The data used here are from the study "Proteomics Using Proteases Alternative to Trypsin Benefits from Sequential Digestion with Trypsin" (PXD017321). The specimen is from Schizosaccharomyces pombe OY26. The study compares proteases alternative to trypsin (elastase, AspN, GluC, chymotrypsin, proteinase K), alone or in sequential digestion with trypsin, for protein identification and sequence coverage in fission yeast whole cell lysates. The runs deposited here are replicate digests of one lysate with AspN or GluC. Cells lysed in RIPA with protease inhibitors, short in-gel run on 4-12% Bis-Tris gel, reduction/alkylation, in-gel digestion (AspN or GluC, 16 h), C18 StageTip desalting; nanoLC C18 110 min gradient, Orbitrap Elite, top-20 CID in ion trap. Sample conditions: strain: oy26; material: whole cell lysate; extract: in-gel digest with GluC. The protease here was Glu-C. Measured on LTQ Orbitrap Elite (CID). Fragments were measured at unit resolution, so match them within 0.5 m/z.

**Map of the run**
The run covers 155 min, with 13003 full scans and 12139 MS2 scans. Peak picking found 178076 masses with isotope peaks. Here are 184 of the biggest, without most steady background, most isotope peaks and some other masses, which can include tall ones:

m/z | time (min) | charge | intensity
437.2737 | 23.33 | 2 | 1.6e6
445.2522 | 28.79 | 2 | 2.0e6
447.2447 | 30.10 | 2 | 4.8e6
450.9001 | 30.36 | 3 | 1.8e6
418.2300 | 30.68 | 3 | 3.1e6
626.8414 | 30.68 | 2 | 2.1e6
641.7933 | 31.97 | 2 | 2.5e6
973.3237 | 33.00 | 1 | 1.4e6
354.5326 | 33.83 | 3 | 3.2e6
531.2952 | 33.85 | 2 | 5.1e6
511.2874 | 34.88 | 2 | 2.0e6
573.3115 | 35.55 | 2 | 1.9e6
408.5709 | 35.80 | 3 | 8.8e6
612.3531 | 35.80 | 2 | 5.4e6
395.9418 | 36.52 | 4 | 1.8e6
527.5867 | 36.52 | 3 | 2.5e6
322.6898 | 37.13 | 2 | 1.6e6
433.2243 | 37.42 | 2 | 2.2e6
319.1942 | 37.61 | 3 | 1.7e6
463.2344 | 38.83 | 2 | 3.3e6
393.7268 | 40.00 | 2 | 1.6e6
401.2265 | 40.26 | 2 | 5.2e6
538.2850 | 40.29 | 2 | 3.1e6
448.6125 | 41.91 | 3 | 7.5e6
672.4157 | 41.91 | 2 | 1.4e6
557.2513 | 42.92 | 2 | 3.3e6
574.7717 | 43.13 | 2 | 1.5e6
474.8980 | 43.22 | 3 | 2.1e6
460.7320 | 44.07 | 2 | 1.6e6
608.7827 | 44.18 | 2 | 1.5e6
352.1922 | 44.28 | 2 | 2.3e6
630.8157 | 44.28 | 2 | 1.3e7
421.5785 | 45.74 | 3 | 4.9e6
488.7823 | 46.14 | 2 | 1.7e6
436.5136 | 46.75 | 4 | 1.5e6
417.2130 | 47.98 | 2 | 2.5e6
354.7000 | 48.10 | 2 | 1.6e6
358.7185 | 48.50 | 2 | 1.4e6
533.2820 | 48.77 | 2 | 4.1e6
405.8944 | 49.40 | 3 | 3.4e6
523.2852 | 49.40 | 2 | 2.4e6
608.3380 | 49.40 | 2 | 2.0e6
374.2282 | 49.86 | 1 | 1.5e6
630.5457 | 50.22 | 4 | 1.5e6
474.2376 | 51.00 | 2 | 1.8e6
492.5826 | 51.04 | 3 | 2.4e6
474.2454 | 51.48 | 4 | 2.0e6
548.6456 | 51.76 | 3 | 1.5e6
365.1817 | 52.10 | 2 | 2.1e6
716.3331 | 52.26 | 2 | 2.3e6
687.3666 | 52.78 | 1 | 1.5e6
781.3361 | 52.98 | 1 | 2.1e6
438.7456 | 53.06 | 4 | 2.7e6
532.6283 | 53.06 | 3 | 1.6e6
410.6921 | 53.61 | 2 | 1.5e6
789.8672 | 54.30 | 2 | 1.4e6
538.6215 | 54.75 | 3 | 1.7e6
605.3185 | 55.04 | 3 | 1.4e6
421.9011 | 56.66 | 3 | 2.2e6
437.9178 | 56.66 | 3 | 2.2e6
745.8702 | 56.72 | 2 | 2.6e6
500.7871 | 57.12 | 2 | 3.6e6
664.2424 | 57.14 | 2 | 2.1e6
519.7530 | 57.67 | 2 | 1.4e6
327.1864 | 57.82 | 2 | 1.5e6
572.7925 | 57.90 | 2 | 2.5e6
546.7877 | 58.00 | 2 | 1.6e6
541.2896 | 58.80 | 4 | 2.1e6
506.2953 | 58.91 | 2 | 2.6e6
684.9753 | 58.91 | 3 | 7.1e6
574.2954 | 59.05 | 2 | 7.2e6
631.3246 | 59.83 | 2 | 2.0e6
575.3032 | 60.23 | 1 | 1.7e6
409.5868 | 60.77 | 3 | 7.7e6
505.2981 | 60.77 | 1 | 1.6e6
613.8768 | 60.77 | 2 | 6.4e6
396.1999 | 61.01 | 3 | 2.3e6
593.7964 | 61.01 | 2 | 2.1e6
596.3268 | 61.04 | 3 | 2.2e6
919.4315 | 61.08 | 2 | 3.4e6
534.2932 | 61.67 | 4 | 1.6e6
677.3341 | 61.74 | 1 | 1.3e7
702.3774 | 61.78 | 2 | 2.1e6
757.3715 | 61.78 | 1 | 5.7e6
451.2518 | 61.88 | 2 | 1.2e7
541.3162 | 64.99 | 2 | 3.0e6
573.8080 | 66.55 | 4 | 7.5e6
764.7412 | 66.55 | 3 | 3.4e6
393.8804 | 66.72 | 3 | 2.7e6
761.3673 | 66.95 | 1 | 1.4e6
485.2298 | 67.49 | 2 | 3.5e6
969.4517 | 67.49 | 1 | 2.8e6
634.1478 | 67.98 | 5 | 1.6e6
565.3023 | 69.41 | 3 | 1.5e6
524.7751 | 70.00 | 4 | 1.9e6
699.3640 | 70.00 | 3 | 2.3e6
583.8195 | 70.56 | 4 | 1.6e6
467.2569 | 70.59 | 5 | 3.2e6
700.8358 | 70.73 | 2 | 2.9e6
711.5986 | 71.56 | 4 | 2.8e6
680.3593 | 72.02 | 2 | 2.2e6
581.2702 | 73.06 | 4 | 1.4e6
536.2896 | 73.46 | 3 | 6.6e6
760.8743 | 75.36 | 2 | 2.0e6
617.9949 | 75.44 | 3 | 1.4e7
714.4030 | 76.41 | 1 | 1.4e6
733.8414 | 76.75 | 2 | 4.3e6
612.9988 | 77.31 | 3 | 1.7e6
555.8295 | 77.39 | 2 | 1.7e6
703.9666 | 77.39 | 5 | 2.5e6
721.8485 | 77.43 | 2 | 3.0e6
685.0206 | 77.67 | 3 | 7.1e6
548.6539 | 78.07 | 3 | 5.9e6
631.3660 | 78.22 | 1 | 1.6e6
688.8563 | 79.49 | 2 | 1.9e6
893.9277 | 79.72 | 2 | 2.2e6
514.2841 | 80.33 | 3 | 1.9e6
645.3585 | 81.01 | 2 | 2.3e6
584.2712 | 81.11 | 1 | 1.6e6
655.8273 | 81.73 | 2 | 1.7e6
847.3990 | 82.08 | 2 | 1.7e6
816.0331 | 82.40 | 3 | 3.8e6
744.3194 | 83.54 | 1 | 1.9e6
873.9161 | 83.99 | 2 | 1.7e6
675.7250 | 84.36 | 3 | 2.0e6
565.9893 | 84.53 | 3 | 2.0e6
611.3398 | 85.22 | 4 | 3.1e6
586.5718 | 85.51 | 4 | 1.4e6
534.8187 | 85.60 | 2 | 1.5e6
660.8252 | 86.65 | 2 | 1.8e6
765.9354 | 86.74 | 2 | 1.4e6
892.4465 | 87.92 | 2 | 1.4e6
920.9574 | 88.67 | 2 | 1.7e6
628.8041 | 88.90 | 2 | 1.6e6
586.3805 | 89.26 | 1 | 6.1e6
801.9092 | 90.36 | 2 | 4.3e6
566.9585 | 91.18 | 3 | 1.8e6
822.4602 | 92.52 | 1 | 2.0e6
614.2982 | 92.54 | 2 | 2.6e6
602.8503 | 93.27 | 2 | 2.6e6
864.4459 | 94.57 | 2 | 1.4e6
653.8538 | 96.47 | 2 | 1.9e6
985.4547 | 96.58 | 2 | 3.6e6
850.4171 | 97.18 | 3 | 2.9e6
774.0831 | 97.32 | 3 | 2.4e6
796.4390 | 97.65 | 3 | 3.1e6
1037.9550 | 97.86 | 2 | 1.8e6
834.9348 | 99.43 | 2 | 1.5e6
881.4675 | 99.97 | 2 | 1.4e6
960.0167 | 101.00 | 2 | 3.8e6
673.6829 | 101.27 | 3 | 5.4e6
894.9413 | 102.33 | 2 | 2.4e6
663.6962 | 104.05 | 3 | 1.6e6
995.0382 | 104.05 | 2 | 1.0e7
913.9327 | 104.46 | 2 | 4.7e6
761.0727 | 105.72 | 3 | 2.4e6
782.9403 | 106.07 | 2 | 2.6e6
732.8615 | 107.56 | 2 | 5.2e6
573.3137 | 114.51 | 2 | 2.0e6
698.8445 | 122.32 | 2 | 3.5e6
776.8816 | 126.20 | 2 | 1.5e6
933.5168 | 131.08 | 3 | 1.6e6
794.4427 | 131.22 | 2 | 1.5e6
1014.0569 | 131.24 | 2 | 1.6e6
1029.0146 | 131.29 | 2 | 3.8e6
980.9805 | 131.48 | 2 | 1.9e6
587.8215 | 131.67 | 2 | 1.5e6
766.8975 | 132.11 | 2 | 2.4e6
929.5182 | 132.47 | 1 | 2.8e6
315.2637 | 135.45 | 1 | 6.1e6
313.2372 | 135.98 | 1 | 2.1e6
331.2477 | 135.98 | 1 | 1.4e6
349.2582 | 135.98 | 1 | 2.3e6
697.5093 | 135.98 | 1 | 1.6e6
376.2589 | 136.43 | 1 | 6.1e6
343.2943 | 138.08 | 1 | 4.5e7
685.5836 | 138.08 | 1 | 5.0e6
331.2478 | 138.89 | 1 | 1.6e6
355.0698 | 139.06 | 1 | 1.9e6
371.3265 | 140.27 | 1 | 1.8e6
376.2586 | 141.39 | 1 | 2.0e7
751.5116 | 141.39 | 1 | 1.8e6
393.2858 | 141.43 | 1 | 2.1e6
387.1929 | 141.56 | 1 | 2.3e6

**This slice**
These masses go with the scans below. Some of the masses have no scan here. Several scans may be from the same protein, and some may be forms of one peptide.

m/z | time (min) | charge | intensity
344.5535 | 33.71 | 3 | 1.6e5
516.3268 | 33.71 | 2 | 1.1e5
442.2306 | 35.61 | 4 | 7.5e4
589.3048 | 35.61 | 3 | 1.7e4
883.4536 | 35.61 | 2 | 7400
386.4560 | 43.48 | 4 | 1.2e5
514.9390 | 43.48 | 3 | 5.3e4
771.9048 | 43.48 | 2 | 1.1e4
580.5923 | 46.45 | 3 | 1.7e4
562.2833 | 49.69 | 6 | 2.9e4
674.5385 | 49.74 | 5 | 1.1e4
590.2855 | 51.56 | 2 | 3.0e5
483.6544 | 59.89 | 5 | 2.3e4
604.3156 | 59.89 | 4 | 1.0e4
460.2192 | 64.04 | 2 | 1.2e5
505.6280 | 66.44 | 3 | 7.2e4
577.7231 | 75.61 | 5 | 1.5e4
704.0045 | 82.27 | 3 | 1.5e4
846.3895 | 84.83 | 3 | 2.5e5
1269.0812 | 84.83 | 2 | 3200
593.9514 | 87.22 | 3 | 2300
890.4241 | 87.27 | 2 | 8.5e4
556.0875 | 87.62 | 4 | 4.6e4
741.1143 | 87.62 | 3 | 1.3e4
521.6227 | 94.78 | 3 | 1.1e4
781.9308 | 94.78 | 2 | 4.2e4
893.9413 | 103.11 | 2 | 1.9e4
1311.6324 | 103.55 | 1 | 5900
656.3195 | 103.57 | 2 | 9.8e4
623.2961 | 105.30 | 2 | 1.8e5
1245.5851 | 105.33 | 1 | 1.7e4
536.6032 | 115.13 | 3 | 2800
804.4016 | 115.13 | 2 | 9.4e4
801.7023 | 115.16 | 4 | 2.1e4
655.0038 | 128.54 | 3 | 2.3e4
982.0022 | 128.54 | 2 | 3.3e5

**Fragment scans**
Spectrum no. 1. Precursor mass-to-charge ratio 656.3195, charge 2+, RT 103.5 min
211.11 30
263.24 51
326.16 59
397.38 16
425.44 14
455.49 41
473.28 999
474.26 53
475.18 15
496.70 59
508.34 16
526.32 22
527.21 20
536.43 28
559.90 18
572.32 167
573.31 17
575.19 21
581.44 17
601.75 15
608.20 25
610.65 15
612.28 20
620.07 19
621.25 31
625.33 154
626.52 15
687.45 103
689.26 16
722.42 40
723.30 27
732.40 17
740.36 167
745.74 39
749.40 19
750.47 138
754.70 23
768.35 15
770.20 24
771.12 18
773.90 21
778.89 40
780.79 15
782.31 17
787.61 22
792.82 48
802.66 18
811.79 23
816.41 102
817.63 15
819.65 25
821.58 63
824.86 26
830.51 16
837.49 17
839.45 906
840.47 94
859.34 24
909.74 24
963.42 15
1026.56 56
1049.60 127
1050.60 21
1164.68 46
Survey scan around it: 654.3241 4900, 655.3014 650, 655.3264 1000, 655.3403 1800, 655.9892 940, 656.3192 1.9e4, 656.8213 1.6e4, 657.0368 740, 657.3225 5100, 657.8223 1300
ID: VDAPLEDVPIDE 99%
From: Putative leucine--tRNA ligase, cytoplasmic (lrs1, Q10490)
Explained peaks:
263.24  y2
473.28  y4
474.26  y4 13C
572.32  y5
573.31  y5 13C
625.33  b6
626.52  b6 13C
687.45  y6
722.42  b7-H2O
740.36  b7
816.41  y7
821.58  b8-H2O
839.45  b8
840.47  b8 13C
1026.56  y9
1049.60  b10
1050.60  b10 13C
1164.68  b11

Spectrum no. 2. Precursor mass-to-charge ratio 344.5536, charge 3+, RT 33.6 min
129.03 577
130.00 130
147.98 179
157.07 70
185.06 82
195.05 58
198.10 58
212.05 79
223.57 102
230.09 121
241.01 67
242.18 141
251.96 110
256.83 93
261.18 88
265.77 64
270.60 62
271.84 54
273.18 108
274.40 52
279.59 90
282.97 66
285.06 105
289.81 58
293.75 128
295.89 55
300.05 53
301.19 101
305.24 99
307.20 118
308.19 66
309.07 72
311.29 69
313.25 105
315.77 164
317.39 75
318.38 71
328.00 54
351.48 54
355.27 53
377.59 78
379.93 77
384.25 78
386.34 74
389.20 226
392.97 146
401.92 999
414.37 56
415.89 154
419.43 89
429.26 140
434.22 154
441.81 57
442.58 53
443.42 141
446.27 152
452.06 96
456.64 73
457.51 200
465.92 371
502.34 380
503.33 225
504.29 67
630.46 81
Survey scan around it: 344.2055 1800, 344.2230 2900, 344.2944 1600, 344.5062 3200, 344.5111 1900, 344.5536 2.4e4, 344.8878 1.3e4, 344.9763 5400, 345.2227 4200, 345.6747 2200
ID: TKTAKLKLE 99%
From: Putative leucine--tRNA ligase, cytoplasmic (lrs1, Q10490)
Explained peaks:
147.98  y1
212.05  b2-H2O
230.09  b2
261.18  y2
265.77  b5^2+
315.77  y5^2+
386.34  b7^2+
389.20  y3
401.92  y7^2+
465.92  y8^2+
502.34  y4
630.46  y5

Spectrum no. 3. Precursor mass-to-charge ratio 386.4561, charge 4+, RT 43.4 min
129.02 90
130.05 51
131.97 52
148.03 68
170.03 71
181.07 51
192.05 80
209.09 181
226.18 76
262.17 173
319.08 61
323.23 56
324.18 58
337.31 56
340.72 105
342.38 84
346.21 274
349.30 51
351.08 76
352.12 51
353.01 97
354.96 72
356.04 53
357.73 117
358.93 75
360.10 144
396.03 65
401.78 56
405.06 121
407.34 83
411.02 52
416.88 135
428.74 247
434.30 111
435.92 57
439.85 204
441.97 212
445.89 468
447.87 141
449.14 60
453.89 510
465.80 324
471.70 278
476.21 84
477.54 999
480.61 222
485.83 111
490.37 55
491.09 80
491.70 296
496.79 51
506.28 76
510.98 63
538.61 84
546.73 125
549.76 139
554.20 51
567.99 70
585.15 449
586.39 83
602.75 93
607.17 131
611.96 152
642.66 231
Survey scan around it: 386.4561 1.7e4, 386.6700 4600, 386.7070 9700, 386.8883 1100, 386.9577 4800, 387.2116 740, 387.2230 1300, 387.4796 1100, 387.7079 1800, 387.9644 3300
ID: AHDKAQRFVDDKL 99%
From: Heat shock protein hsp9 (hsp9, P50519)
Explained peaks:
131.97  y1
181.07  a2
209.09  b2
262.17  b5^2+
324.18  b3
434.30  b4-H2O
445.89  y11^3+
477.54  b8^2+
490.37  y4
506.28  b5-NH3
510.98  y8^2+
585.15  b10^2+
642.66  b11^2+

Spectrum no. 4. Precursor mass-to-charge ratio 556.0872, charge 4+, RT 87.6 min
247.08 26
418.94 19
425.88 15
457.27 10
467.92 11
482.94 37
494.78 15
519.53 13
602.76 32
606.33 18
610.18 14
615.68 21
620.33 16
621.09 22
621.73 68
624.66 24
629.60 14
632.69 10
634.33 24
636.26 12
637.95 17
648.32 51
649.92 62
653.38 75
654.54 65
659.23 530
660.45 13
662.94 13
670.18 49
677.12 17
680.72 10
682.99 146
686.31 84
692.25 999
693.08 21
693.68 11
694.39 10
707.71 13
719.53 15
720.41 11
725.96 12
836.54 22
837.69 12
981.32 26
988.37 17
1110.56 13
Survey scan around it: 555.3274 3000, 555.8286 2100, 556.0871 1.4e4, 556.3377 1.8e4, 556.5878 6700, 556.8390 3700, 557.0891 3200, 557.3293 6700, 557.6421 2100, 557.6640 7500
ID: LRIVLLQKPADKSSAAIGLVE 90%
From: Putative leucine--tRNA ligase, cytoplasmic (lrs1, Q10490)
Explained peaks:
247.08  y2
482.94  b8^2+
624.66  b11^2+
659.23  b19^3+
686.31  b20-H2O^3+
692.25  b20^3+
836.54  b7
837.69  b7 13C

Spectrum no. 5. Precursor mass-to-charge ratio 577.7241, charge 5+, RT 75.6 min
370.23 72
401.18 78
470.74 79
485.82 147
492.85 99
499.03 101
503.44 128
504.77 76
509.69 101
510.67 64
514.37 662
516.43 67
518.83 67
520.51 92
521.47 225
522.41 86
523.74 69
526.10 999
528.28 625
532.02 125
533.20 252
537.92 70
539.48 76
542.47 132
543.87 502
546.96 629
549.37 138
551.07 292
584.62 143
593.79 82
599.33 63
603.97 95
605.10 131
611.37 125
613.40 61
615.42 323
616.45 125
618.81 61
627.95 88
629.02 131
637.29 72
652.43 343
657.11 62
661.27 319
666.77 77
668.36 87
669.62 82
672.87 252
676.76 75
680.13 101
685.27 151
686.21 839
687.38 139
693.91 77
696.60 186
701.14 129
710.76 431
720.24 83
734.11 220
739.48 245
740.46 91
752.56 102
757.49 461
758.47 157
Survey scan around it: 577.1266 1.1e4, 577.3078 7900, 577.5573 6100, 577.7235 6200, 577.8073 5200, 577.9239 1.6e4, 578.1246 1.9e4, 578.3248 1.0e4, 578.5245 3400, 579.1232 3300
ID: AARKALQSIDLSNKKVC(+57.02)MIAATLRPE 99%
From: Putative leucine--tRNA ligase, cytoplasmic (lrs1, Q10490)
Explained peaks:
401.18  y3
514.37  y4
584.62  b11^2+
611.37  b6 or y16^3+
615.42  y5
616.45  y5 13C
627.95  b12^2+
739.48  b7 or y7-H2O
757.49  y7
758.47  y7 13C

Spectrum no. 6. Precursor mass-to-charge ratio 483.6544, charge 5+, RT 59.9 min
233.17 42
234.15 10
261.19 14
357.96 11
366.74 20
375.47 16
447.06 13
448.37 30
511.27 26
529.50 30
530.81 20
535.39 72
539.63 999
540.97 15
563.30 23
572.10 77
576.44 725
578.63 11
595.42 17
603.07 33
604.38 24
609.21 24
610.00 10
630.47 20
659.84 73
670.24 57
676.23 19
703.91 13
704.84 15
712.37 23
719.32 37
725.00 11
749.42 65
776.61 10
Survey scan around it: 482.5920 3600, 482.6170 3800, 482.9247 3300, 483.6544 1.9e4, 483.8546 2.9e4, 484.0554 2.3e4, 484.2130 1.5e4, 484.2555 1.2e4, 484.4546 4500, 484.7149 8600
ID: LFIC(+57.02)TRRAANNMAYQKLSKE 90%
From: Putative leucine--tRNA ligase, cytoplasmic (lrs1, Q10490)
Explained peaks:
233.17  a2
448.37  y7^2+
604.38  y5

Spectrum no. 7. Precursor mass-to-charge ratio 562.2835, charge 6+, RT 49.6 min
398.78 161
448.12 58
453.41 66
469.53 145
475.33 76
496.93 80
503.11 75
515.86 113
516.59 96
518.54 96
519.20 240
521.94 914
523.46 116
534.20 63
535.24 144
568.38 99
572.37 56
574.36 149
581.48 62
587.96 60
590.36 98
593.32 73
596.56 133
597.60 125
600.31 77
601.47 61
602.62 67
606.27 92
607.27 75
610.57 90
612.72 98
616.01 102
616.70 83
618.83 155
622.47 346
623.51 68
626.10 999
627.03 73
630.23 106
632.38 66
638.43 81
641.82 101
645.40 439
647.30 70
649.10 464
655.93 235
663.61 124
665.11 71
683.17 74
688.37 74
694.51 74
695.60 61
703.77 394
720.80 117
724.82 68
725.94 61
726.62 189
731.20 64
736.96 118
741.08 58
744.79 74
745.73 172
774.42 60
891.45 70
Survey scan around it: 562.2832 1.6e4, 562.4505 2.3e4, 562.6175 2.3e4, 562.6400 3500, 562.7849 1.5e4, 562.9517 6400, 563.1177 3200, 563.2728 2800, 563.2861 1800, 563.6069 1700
ID: (+42.01)-SDPARKSFTEQGKEKMTPDSSKSTLDKAKE 90%
From: Heat shock protein hsp9 (hsp9, P50519)
Explained peaks:
475.33  y4
590.36  y5
645.40  b11^2+
703.77  y13^2+ or y6
736.96  y20^3+
891.45  y8

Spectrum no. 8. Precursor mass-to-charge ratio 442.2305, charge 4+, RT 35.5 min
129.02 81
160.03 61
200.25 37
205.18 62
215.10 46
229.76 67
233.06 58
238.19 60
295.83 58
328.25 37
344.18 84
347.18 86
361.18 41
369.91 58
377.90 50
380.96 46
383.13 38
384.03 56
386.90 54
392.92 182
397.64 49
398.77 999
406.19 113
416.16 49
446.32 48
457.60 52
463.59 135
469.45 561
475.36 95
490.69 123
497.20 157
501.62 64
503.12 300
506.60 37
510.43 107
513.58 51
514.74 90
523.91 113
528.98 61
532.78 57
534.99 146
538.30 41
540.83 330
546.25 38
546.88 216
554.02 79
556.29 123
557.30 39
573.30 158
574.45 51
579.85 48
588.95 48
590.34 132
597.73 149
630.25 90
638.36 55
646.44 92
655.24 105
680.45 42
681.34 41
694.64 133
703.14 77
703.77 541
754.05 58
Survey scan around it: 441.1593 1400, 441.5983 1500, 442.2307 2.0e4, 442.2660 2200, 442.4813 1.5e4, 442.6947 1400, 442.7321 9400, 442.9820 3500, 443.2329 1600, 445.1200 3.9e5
ID: KMTPDSSKSTLDKAKE 99%
From: Heat shock protein hsp9 (hsp9, P50519)
Explained peaks:
344.18  b3-NH3
347.18  y3
361.18  b3
398.77  y11^3+
446.32  y8^2+
469.45  y13^3+
475.36  y4
503.12  y14^3+
510.43  y9^2+
546.88  y15^3+
554.02  y10^2+
556.29  b5-NH3
557.30  b5-NH3 13C
573.30  b5
574.45  b5 13C
590.34  y5
597.73  y11^2+
646.44  b12^2+
655.24  y12^2+
703.77  y13^2+
754.05  y14^2+

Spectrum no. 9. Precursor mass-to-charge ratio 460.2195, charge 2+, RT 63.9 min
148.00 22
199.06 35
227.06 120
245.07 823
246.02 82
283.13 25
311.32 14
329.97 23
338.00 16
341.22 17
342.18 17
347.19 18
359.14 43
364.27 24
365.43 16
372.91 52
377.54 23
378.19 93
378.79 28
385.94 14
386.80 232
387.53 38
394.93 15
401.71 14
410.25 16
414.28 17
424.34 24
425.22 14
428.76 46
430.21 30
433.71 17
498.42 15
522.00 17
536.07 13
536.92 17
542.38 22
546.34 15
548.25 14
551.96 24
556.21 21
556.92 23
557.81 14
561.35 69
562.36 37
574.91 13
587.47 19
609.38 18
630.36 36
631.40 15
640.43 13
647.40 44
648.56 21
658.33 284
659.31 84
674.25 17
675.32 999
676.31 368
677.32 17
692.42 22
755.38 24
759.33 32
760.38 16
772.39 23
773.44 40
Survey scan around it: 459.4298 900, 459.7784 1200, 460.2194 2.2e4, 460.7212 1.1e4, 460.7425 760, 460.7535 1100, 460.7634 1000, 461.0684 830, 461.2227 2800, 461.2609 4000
ID: FYHLNPE 98%
From: Putative leucine--tRNA ligase, cytoplasmic (lrs1, Q10490)
Explained peaks:
148.00  y1
227.06  y2-H2O
245.07  y2
283.13  a2
359.14  y3
386.80  y6^2+ or b6^2+
430.21  b3-H2O
561.35  b4
658.33  b5-NH3
659.31  b5-NH3 13C
675.32  b5
676.31  b5 13C

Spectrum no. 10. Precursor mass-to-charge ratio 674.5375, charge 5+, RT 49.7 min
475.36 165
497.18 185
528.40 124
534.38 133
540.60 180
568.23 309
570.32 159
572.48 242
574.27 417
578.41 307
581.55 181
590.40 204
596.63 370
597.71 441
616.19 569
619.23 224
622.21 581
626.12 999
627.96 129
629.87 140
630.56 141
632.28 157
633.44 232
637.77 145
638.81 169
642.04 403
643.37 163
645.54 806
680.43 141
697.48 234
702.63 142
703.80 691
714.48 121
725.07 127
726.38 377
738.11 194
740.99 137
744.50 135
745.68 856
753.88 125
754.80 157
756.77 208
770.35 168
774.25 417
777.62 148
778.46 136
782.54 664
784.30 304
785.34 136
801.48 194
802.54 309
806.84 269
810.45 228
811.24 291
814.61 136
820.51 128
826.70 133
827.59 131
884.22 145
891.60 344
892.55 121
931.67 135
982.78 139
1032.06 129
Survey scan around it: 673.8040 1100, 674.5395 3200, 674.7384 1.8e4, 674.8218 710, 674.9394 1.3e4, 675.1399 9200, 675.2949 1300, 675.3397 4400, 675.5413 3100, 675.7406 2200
Same neutral mass as scan 7, at another charge and at about the same time. The peaks in common include that scan's b11^2+, y4, y5 and y8.
ID: (+42.01)-SDPARKSFTEQGKEKMTPDSSKSTLDKAKE 99%
From: Heat shock protein hsp9 (hsp9, P50519)
Explained peaks:
475.36  y4
578.41  b15^3+
581.55  b10^2+
590.40  y5
645.54  b11^2+
680.43  b6-NH3
697.48  b6
726.38  b19^3+
738.11  b13^2+
784.30  b7 or b21^3+
802.54  b14^2+
891.60  y8
892.55  y8 13C
931.67  b8
982.78  b17^2+

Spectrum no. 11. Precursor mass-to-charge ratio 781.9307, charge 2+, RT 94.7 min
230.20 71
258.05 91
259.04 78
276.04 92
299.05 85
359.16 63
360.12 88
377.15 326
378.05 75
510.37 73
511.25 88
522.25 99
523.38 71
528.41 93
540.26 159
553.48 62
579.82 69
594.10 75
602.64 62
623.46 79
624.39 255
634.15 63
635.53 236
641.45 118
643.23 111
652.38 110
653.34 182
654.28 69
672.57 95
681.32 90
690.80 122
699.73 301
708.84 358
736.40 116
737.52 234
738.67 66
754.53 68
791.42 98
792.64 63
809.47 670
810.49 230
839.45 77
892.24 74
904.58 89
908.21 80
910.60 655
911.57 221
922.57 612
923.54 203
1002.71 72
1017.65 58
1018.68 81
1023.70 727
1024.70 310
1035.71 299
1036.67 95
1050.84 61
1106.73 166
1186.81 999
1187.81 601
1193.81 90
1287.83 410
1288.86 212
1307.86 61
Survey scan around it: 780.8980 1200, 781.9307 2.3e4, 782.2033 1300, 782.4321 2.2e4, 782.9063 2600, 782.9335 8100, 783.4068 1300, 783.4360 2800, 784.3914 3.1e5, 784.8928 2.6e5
ID: ALANSAILRLYTQE 99%
From: Putative leucine--tRNA ligase, cytoplasmic (lrs1, Q10490)
Explained peaks:
276.04  y2
359.16  y3-H2O
360.12  y3-NH3
377.15  y3
378.05  y3 13C
510.37  b6-H2O
511.25  b6-NH3
522.25  y4-H2O
528.41  b6
540.26  y4
594.10  b11^2+
623.46  b7-H2O
624.39  b7-NH3
641.45  b7
653.34  y5
654.28  y5 13C
736.40  b8-H2O
737.52  b8-NH3
738.67  b8-NH3 13C
754.53  b8
791.42  y6-H2O
809.47  y6
810.49  y6 13C
904.58  y7-H2O
910.60  b9
911.57  b9 13C
922.57  y7
923.54  y7 13C
1017.65  y8-H2O
1018.68  y8-NH3
1023.70  b10
1024.70  b10 13C
1035.71  y8
1036.67  y8 13C
1106.73  y9
1186.81  b11
1187.81  b11 13C
1193.81  y10
1287.83  b12
1288.86  b12 13C
1307.86  y11

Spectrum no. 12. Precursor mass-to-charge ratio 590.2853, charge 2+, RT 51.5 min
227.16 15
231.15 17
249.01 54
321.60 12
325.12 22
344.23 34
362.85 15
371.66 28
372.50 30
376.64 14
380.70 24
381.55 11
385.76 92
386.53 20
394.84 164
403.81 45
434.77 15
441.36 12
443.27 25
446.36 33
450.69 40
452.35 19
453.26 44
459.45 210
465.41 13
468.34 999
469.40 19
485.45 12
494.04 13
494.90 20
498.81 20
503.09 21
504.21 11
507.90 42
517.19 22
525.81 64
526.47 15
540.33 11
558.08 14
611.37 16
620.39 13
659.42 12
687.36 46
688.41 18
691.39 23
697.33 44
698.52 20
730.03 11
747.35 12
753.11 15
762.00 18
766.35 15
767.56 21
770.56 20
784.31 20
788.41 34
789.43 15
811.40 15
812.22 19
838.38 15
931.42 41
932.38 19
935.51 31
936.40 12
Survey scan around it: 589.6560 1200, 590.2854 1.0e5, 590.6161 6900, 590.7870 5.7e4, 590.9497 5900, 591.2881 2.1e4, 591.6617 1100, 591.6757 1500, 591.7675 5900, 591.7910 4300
ID: (+42.01)-SDPARKSFTE 99%
From: Heat shock protein hsp9 (hsp9, P50519)
Explained peaks:
249.01  y2
394.84  b4-H2O
459.45  y8-H2O^2+
468.34  y8^2+
525.81  y9^2+
697.33  b6
698.52  b6 13C
931.42  b8
932.38  b8 13C
935.51  y8
936.40  y8 13C

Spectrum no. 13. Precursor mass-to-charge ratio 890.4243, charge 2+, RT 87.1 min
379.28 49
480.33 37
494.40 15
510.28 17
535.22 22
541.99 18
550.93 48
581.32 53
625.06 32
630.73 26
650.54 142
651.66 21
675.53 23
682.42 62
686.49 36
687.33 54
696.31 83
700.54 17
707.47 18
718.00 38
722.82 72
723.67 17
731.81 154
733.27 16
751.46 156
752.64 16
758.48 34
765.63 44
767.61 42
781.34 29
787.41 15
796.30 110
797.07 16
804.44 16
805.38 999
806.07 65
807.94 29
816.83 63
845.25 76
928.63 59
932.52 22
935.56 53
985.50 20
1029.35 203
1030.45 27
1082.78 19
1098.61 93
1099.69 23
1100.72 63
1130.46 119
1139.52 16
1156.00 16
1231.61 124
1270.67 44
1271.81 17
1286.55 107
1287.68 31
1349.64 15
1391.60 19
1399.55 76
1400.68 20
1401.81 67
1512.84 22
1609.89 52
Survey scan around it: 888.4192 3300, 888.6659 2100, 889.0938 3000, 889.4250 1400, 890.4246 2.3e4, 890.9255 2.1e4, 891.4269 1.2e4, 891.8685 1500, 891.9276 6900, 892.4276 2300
ID: AVPIIRTPSYGDMC(+57.02)AE 99%
From: Putative leucine--tRNA ligase, cytoplasmic (lrs1, Q10490)
Explained peaks:
379.28  y3
494.40  b5
510.28  y4
625.06  y5
650.54  b6
651.66  b6 13C
682.42  y6
751.46  b7
752.64  b7 13C
796.30  y14-H2O^2+
805.38  y14^2+
845.25  y7
932.52  y8
935.56  b9
1029.35  y9
1030.45  y9 13C
1098.61  b10
1099.69  b10 13C
1130.46  y10
1270.67  b12
1271.81  b12 13C
1286.55  y11
1287.68  y11 13C
1399.55  y12
1400.68  y12 13C
1401.81  b13
1512.84  y13
1609.89  y14

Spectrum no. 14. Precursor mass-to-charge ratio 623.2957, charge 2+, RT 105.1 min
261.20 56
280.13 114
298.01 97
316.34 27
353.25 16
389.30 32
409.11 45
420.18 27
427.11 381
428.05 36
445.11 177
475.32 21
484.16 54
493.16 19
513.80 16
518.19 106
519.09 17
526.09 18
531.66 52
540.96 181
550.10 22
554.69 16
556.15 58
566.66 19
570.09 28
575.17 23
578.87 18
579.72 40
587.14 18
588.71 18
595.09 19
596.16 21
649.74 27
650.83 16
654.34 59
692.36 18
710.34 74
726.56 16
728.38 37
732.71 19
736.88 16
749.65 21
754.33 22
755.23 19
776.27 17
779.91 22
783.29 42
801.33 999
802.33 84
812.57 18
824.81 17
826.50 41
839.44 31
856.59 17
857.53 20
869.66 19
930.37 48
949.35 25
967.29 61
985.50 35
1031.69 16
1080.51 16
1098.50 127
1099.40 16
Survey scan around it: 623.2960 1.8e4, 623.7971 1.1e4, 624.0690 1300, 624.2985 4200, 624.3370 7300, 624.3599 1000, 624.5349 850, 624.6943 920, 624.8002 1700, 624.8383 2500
ID: (+42.01)-ATTEPSVEQLE 99%
From: Putative leucine--tRNA ligase, cytoplasmic (lrs1, Q10490)
Explained peaks:
261.20  y2
298.01  b3-H2O
389.30  y3
427.11  b4-H2O
428.05  b4-H2O 13C
445.11  b4
518.19  y4
519.09  y4 13C
710.34  b7-H2O
728.38  b7
783.29  y7-H2O
801.33  y7
802.33  y7 13C
839.44  b8-H2O
930.37  y8
967.29  b9-H2O
985.50  b9
1098.50  b10
1099.40  b10 13C

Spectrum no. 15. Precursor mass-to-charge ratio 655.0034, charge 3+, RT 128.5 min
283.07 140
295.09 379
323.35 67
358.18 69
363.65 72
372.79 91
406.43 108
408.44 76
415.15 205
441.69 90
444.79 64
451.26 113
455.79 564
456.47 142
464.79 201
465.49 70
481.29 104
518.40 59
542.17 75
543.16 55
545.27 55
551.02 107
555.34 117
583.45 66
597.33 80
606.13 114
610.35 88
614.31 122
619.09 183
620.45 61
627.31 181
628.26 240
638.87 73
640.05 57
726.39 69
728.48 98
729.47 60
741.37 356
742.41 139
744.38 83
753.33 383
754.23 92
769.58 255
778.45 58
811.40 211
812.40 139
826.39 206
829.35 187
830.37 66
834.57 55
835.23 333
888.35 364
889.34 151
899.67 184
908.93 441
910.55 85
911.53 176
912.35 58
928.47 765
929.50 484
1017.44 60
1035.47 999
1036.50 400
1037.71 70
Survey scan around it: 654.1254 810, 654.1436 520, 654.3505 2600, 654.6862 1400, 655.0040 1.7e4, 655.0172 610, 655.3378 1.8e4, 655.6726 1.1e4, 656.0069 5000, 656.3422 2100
ID: IAPNFANTVPGQPTFLFE 99%
From: Putative leucine--tRNA ligase, cytoplasmic (lrs1, Q10490)
Explained peaks:
295.09  y2
455.79  b9-H2O^2+
464.79  b9^2+
555.34  y4
614.31  b6
728.48  b7
729.47  b7 13C
753.33  y6
754.23  y6 13C
769.58  b15-H2O^2+
778.45  b15^2+
811.40  b8-H2O
812.40  b8-H2O 13C
829.35  b8
830.37  b8 13C
835.23  b16^2+
899.67  b17-H2O^2+
908.93  b17^2+
928.47  b9
929.50  b9 13C
1017.44  y9-H2O
1035.47  y9
1036.50  y9 13C

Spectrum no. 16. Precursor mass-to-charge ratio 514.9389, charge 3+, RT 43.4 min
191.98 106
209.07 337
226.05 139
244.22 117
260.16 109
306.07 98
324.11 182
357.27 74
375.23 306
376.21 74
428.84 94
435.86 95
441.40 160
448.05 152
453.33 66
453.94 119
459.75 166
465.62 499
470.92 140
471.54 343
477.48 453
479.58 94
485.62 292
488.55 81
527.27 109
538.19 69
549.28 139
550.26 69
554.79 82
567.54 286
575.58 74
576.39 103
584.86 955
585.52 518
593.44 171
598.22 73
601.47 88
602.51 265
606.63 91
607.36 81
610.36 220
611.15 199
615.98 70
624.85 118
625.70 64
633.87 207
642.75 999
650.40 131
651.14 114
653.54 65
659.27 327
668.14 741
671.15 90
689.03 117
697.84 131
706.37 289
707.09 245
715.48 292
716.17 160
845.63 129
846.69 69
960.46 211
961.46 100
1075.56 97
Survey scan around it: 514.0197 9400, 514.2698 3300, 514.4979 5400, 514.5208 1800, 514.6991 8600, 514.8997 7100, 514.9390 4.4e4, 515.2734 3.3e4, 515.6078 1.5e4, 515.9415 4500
The same neutral mass as scan 3, at another charge and at about the same time. The peaks in common include scan 3's b2, b3, b8^2+, b10^2+ and b11^2+.
ID: AHDKAQRFVDDKL 99%
From: Heat shock protein hsp9 (hsp9, P50519)
Explained peaks:
209.07  b2
260.16  y2
306.07  b3-H2O
324.11  b3
357.27  y3-H2O
375.23  y3
376.21  y3 13C
428.84  b11^3+
471.54  b12^3+
477.48  b8^2+
527.27  b9^2+
584.86  b10^2+
610.36  y10^2+
642.75  b11^2+
651.14  b6
668.14  y11^2+
706.37  b12^2+

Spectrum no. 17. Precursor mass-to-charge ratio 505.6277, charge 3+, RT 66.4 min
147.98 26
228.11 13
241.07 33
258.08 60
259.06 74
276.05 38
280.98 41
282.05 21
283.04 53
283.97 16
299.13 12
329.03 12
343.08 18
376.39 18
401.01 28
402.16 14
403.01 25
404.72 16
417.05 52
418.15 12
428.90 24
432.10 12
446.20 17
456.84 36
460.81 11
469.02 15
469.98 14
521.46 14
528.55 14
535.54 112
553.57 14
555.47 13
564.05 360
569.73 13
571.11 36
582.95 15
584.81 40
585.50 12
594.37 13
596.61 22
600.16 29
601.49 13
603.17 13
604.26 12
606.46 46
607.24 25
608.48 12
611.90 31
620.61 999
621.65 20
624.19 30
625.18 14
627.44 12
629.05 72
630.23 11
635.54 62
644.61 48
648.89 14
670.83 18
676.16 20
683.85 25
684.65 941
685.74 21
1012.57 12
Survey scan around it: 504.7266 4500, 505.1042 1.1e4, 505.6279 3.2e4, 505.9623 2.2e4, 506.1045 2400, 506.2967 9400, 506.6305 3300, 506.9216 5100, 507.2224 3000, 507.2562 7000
ID: VKPYLVRNVGIQE 99%
From: Putative leucine--tRNA ligase, cytoplasmic (lrs1, Q10490)
Explained peaks:
147.98  y1
258.08  y2-H2O
259.06  y2-NH3
276.05  y2
428.90  b7^2+
535.54  b9^2+
564.05  b10^2+
620.61  b11^2+
644.61  y11^2+
684.65  b12^2+

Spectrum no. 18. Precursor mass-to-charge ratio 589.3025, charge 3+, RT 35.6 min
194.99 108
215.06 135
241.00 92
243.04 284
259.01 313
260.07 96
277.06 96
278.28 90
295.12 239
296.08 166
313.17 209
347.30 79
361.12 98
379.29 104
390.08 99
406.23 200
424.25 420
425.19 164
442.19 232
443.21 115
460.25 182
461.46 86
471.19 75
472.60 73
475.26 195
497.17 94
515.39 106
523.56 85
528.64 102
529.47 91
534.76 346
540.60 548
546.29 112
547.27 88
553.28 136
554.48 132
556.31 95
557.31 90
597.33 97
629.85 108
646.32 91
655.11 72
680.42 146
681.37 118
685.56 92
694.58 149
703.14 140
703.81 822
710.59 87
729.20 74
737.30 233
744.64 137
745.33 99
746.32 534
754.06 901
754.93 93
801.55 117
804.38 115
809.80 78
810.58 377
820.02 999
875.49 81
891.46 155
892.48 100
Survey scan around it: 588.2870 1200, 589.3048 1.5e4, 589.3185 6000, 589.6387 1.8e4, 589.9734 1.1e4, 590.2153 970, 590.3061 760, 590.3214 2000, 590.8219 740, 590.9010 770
Same neutral mass as scan 8, at another charge and at about the same time. The peaks in common include that scan's b3, y3, y4, y11^2+, y12^2+, y13^2+ and y14^2+.
ID: KMTPDSSKSTLDKAKE 99%
From: Heat shock protein hsp9 (hsp9, P50519)
Explained peaks:
347.30  y3
361.12  b3
472.60  b9-H2O^2+
475.26  y4
540.60  b15^3+
597.33  y11^2+
655.11  y12^2+
703.81  y13^2+
710.59  b13^2+
729.20  b7-H2O
746.32  b14^2+
754.06  y14^2+
804.38  y7
809.80  b15^2+
875.49  b8
891.46  y8
892.48  y8 13C

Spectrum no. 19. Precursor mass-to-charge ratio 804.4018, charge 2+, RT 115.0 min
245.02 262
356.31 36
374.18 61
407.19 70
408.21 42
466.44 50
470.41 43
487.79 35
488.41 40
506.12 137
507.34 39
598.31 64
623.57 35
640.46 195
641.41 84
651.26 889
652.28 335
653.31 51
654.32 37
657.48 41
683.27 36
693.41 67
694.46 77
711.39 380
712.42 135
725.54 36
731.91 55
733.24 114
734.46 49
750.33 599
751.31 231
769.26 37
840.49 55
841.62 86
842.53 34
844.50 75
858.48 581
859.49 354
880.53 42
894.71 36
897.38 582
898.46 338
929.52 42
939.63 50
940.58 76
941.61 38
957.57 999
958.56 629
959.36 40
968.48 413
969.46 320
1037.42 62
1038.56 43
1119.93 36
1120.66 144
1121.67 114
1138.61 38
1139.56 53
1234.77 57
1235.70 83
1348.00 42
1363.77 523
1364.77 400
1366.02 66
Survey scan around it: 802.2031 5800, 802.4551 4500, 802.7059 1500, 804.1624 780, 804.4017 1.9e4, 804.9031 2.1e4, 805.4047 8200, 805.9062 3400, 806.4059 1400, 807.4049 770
ID: LIDQGLAFVYNEPE 99%
From: Putative leucine--tRNA ligase, cytoplasmic (lrs1, Q10490)
Explained peaks:
245.02  y2
374.18  y3
470.41  b4
640.46  b6
641.41  b6 13C
651.26  y5
652.28  y5 13C
693.41  b7-H2O
694.46  b7-NH3
711.39  b7
712.42  b7 13C
733.24  y6-NH3
750.33  y6
751.31  y6 13C
840.49  b8-H2O
858.48  b8
859.49  b8 13C
897.38  y7
898.46  y7 13C
929.52  a9
939.63  b9-H2O
940.58  b9-NH3
941.61  b9-NH3 13C
957.57  b9
958.56  b9 13C
968.48  y8
969.46  y8 13C
1120.66  b10
1121.67  b10 13C
1138.61  y10
1234.77  b11
1363.77  b12
1364.77  b12 13C

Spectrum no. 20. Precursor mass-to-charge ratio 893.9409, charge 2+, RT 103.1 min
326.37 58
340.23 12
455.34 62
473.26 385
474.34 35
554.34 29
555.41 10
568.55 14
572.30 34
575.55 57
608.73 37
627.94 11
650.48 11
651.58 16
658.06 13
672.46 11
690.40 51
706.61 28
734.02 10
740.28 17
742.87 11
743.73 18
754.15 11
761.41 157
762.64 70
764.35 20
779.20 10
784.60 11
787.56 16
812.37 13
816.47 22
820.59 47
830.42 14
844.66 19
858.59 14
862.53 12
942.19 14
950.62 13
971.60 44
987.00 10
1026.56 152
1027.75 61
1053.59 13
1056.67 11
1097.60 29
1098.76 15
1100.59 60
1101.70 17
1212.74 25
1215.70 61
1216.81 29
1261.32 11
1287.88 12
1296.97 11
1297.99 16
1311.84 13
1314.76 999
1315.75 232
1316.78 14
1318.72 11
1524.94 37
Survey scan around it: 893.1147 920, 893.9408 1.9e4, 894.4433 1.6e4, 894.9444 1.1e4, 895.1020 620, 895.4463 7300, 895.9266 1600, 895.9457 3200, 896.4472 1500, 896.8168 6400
Compared with scan 1, the neutral mass is about 475.24 Da heavier. The peaks in common include that scan's y4, y5, y7 and y9. Shifted by that mass: scan 1's b6 to 1100.59 (b10 here), b7 to 1215.70 (b11 here), b8 to 1314.76 (b12 here), b10 to 1524.94 (b14 here).
ID: KAFEVDAPLEDVPIDE 99%
From: Putative leucine--tRNA ligase, cytoplasmic (lrs1, Q10490)
Explained peaks:
455.34  y4-H2O
473.26  y4
474.34  y4 13C
554.34  y5-H2O
555.41  y5-H2O 13C
572.30  y5
575.55  b5
690.40  b6
706.61  b13^2+
761.41  b7
816.47  y7
820.59  b15^2+
971.60  b9
1026.56  y9
1027.75  y9 13C
1097.60  y10
1098.76  y10 13C
1100.59  b10
1101.70  b10 13C
1212.74  y11
1215.70  b11
1216.81  b11 13C
1314.76  b12
1315.75  b12 13C
1524.94  b14

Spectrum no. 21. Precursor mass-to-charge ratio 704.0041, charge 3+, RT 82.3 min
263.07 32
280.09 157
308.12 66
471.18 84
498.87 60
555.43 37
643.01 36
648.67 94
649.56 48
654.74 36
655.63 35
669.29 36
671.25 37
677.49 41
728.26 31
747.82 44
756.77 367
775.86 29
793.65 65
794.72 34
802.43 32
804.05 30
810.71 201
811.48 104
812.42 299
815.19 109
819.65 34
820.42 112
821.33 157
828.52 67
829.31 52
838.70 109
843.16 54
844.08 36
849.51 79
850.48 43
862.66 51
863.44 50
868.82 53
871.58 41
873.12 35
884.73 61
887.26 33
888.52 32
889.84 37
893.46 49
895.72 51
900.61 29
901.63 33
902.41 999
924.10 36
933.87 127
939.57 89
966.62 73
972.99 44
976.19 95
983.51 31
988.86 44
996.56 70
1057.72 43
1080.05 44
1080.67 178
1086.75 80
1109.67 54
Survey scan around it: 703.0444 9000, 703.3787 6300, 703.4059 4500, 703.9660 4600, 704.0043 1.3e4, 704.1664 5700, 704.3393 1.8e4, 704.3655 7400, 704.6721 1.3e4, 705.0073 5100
ID: C(+57.02)FYQGTMIIGKYSGEKVE 99%
From: Putative leucine--tRNA ligase, cytoplasmic (lrs1, Q10490)
Explained peaks:
280.09  a2
308.12  b2
471.18  b3
555.43  y10^2+
677.49  y12^2+
756.77  y14^2+
804.05  b14^2+
811.48  y7
820.42  y15^2+
888.52  b7
902.41  y16^2+
939.57  y8
983.51  b8-H2O
996.56  y9
1109.67  y10

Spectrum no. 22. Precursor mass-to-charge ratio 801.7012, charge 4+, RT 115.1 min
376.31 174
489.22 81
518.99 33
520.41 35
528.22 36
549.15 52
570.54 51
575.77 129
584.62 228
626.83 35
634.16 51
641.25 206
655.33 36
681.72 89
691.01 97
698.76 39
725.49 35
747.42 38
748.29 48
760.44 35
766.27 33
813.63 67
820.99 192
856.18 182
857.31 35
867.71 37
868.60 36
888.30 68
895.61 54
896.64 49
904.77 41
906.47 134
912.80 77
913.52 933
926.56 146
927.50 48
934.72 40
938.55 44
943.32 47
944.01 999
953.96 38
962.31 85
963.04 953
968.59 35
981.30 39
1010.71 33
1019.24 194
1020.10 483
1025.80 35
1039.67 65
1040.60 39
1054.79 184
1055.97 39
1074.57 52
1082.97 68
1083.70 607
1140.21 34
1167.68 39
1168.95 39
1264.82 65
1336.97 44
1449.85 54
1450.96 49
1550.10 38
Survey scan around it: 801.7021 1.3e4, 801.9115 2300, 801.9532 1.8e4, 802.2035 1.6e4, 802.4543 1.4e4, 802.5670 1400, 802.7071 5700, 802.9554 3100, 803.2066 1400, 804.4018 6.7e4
ID: LGTIKGQDLIGALVNAPLSVHKQVYVLPME 90%
From: Putative leucine--tRNA ligase, cytoplasmic (lrs1, Q10490)
Explained peaks:
376.31  y3
489.22  y4
520.41  b10^2+
570.54  b6
584.62  b12^2+
641.25  b13^2+
747.42  b15^2+
813.63  b8
856.18  y15^2+
888.30  b18^2+
926.56  b9
927.50  b9 13C
944.01  b27^3+
962.31  y17^2+
981.30  b20^2+
1019.24  y18^2+
1039.67  b10
1040.60  b10 13C
1054.79  y19^2+
1167.68  b12

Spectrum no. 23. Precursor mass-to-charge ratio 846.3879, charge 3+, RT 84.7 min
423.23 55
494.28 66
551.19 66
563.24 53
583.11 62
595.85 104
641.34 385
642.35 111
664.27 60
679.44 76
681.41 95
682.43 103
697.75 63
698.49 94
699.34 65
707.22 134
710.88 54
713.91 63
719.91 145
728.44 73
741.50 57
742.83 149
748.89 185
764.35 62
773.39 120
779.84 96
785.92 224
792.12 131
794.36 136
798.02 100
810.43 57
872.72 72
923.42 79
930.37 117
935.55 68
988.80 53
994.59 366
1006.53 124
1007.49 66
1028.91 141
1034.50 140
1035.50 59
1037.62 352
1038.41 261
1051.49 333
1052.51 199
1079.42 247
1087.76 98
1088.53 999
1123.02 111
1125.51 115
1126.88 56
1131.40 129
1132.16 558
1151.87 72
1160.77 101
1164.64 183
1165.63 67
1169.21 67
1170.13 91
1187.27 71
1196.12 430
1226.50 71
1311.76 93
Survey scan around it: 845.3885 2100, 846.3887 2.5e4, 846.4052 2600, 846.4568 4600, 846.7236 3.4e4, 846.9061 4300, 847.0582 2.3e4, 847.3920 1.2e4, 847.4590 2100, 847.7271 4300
ID: SITGAYDKVASAFTSDEDKSTSQE 99%
From: Heat shock protein hsp9 (hsp9, P50519)
Explained peaks:
551.19  y5
563.24  y10^2+
679.44  y6
707.22  b14^2+
713.91  y13-H2O^2+
741.50  b15-H2O^2+
779.84  y22^3+
794.36  y7
923.42  y8
930.37  b18^2+
935.55  b9
1006.53  b10
1007.49  b10 13C
1037.62  b20^2+
1038.41  y9
1125.51  y10
1131.40  b22^2+
1164.64  b12
1165.63  b12 13C
1169.21  y22^2+
1226.50  y11
1311.76  b13

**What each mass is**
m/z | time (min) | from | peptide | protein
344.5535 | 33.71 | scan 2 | TKTAKLKLE | lrs1
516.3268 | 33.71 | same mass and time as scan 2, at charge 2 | TKTAKLKLE | lrs1
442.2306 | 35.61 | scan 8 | KMTPDSSKSTLDKAKE | hsp9
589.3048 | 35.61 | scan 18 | KMTPDSSKSTLDKAKE | hsp9
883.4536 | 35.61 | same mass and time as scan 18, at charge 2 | KMTPDSSKSTLDKAKE | hsp9
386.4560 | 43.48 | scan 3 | AHDKAQRFVDDKL | hsp9
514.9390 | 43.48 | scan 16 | AHDKAQRFVDDKL | hsp9
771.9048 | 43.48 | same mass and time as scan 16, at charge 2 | AHDKAQRFVDDKL | hsp9
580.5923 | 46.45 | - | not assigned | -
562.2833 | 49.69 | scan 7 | (+42.01)-SDPARKSFTEQGKEKMTPDSSKSTLDKAKE | hsp9
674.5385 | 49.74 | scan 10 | (+42.01)-SDPARKSFTEQGKEKMTPDSSKSTLDKAKE | hsp9
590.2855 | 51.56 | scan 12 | (+42.01)-SDPARKSFTE | hsp9
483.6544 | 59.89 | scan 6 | LFIC(+57.02)TRRAANNMAYQKLSKE | lrs1
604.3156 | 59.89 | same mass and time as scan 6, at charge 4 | LFIC(+57.02)TRRAANNMAYQKLSKE | lrs1
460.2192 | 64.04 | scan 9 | FYHLNPE | lrs1
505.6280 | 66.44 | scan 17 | VKPYLVRNVGIQE | lrs1
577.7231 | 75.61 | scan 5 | AARKALQSIDLSNKKVC(+57.02)MIAATLRPE | lrs1
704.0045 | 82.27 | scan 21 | C(+57.02)FYQGTMIIGKYSGEKVE | lrs1
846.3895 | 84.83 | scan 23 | SITGAYDKVASAFTSDEDKSTSQE | hsp9
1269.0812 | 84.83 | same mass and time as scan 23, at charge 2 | SITGAYDKVASAFTSDEDKSTSQE | hsp9
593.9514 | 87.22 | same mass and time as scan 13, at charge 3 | AVPIIRTPSYGDMC(+57.02)AE | lrs1
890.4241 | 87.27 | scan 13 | AVPIIRTPSYGDMC(+57.02)AE | lrs1
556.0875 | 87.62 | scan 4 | LRIVLLQKPADKSSAAIGLVE | lrs1
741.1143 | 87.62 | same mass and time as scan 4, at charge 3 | LRIVLLQKPADKSSAAIGLVE | lrs1
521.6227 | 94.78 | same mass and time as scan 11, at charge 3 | ALANSAILRLYTQE | lrs1
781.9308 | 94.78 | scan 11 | ALANSAILRLYTQE | lrs1
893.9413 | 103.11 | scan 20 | KAFEVDAPLEDVPIDE | lrs1
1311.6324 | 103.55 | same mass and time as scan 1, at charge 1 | VDAPLEDVPIDE | lrs1
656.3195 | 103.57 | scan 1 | VDAPLEDVPIDE | lrs1
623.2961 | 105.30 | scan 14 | (+42.01)-ATTEPSVEQLE | lrs1
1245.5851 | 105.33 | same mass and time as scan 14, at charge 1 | (+42.01)-ATTEPSVEQLE | lrs1
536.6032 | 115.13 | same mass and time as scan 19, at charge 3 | LIDQGLAFVYNEPE | lrs1
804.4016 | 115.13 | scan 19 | LIDQGLAFVYNEPE | lrs1
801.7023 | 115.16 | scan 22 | LGTIKGQDLIGALVNAPLSVHKQVYVLPME | lrs1
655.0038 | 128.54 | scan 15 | IAPNFANTVPGQPTFLFE | lrs1
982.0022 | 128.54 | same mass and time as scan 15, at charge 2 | IAPNFANTVPGQPTFLFE | lrs1

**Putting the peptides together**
- Scans 1, 2, 4, 5, 6, 9, 11, 13, 14, 15, 17, 19, 20, 21 and 22: 15 peptides of Putative leucine--tRNA ligase, cytoplasmic (lrs1, Q10490). These scans cover residues 2-21, 44-59, 299-324, 351-370, 377-406, 440-446, 452-467, 495-512, 522-535, 779-792, 1046-1079 and 1090-1107 of its 1111 residues.
- Scans 3, 7, 8, 10, 12, 16, 18 and 23: 5 peptides of Heat shock protein hsp9 (hsp9, P50519). These scans cover residues 2-68 of its 68 residues.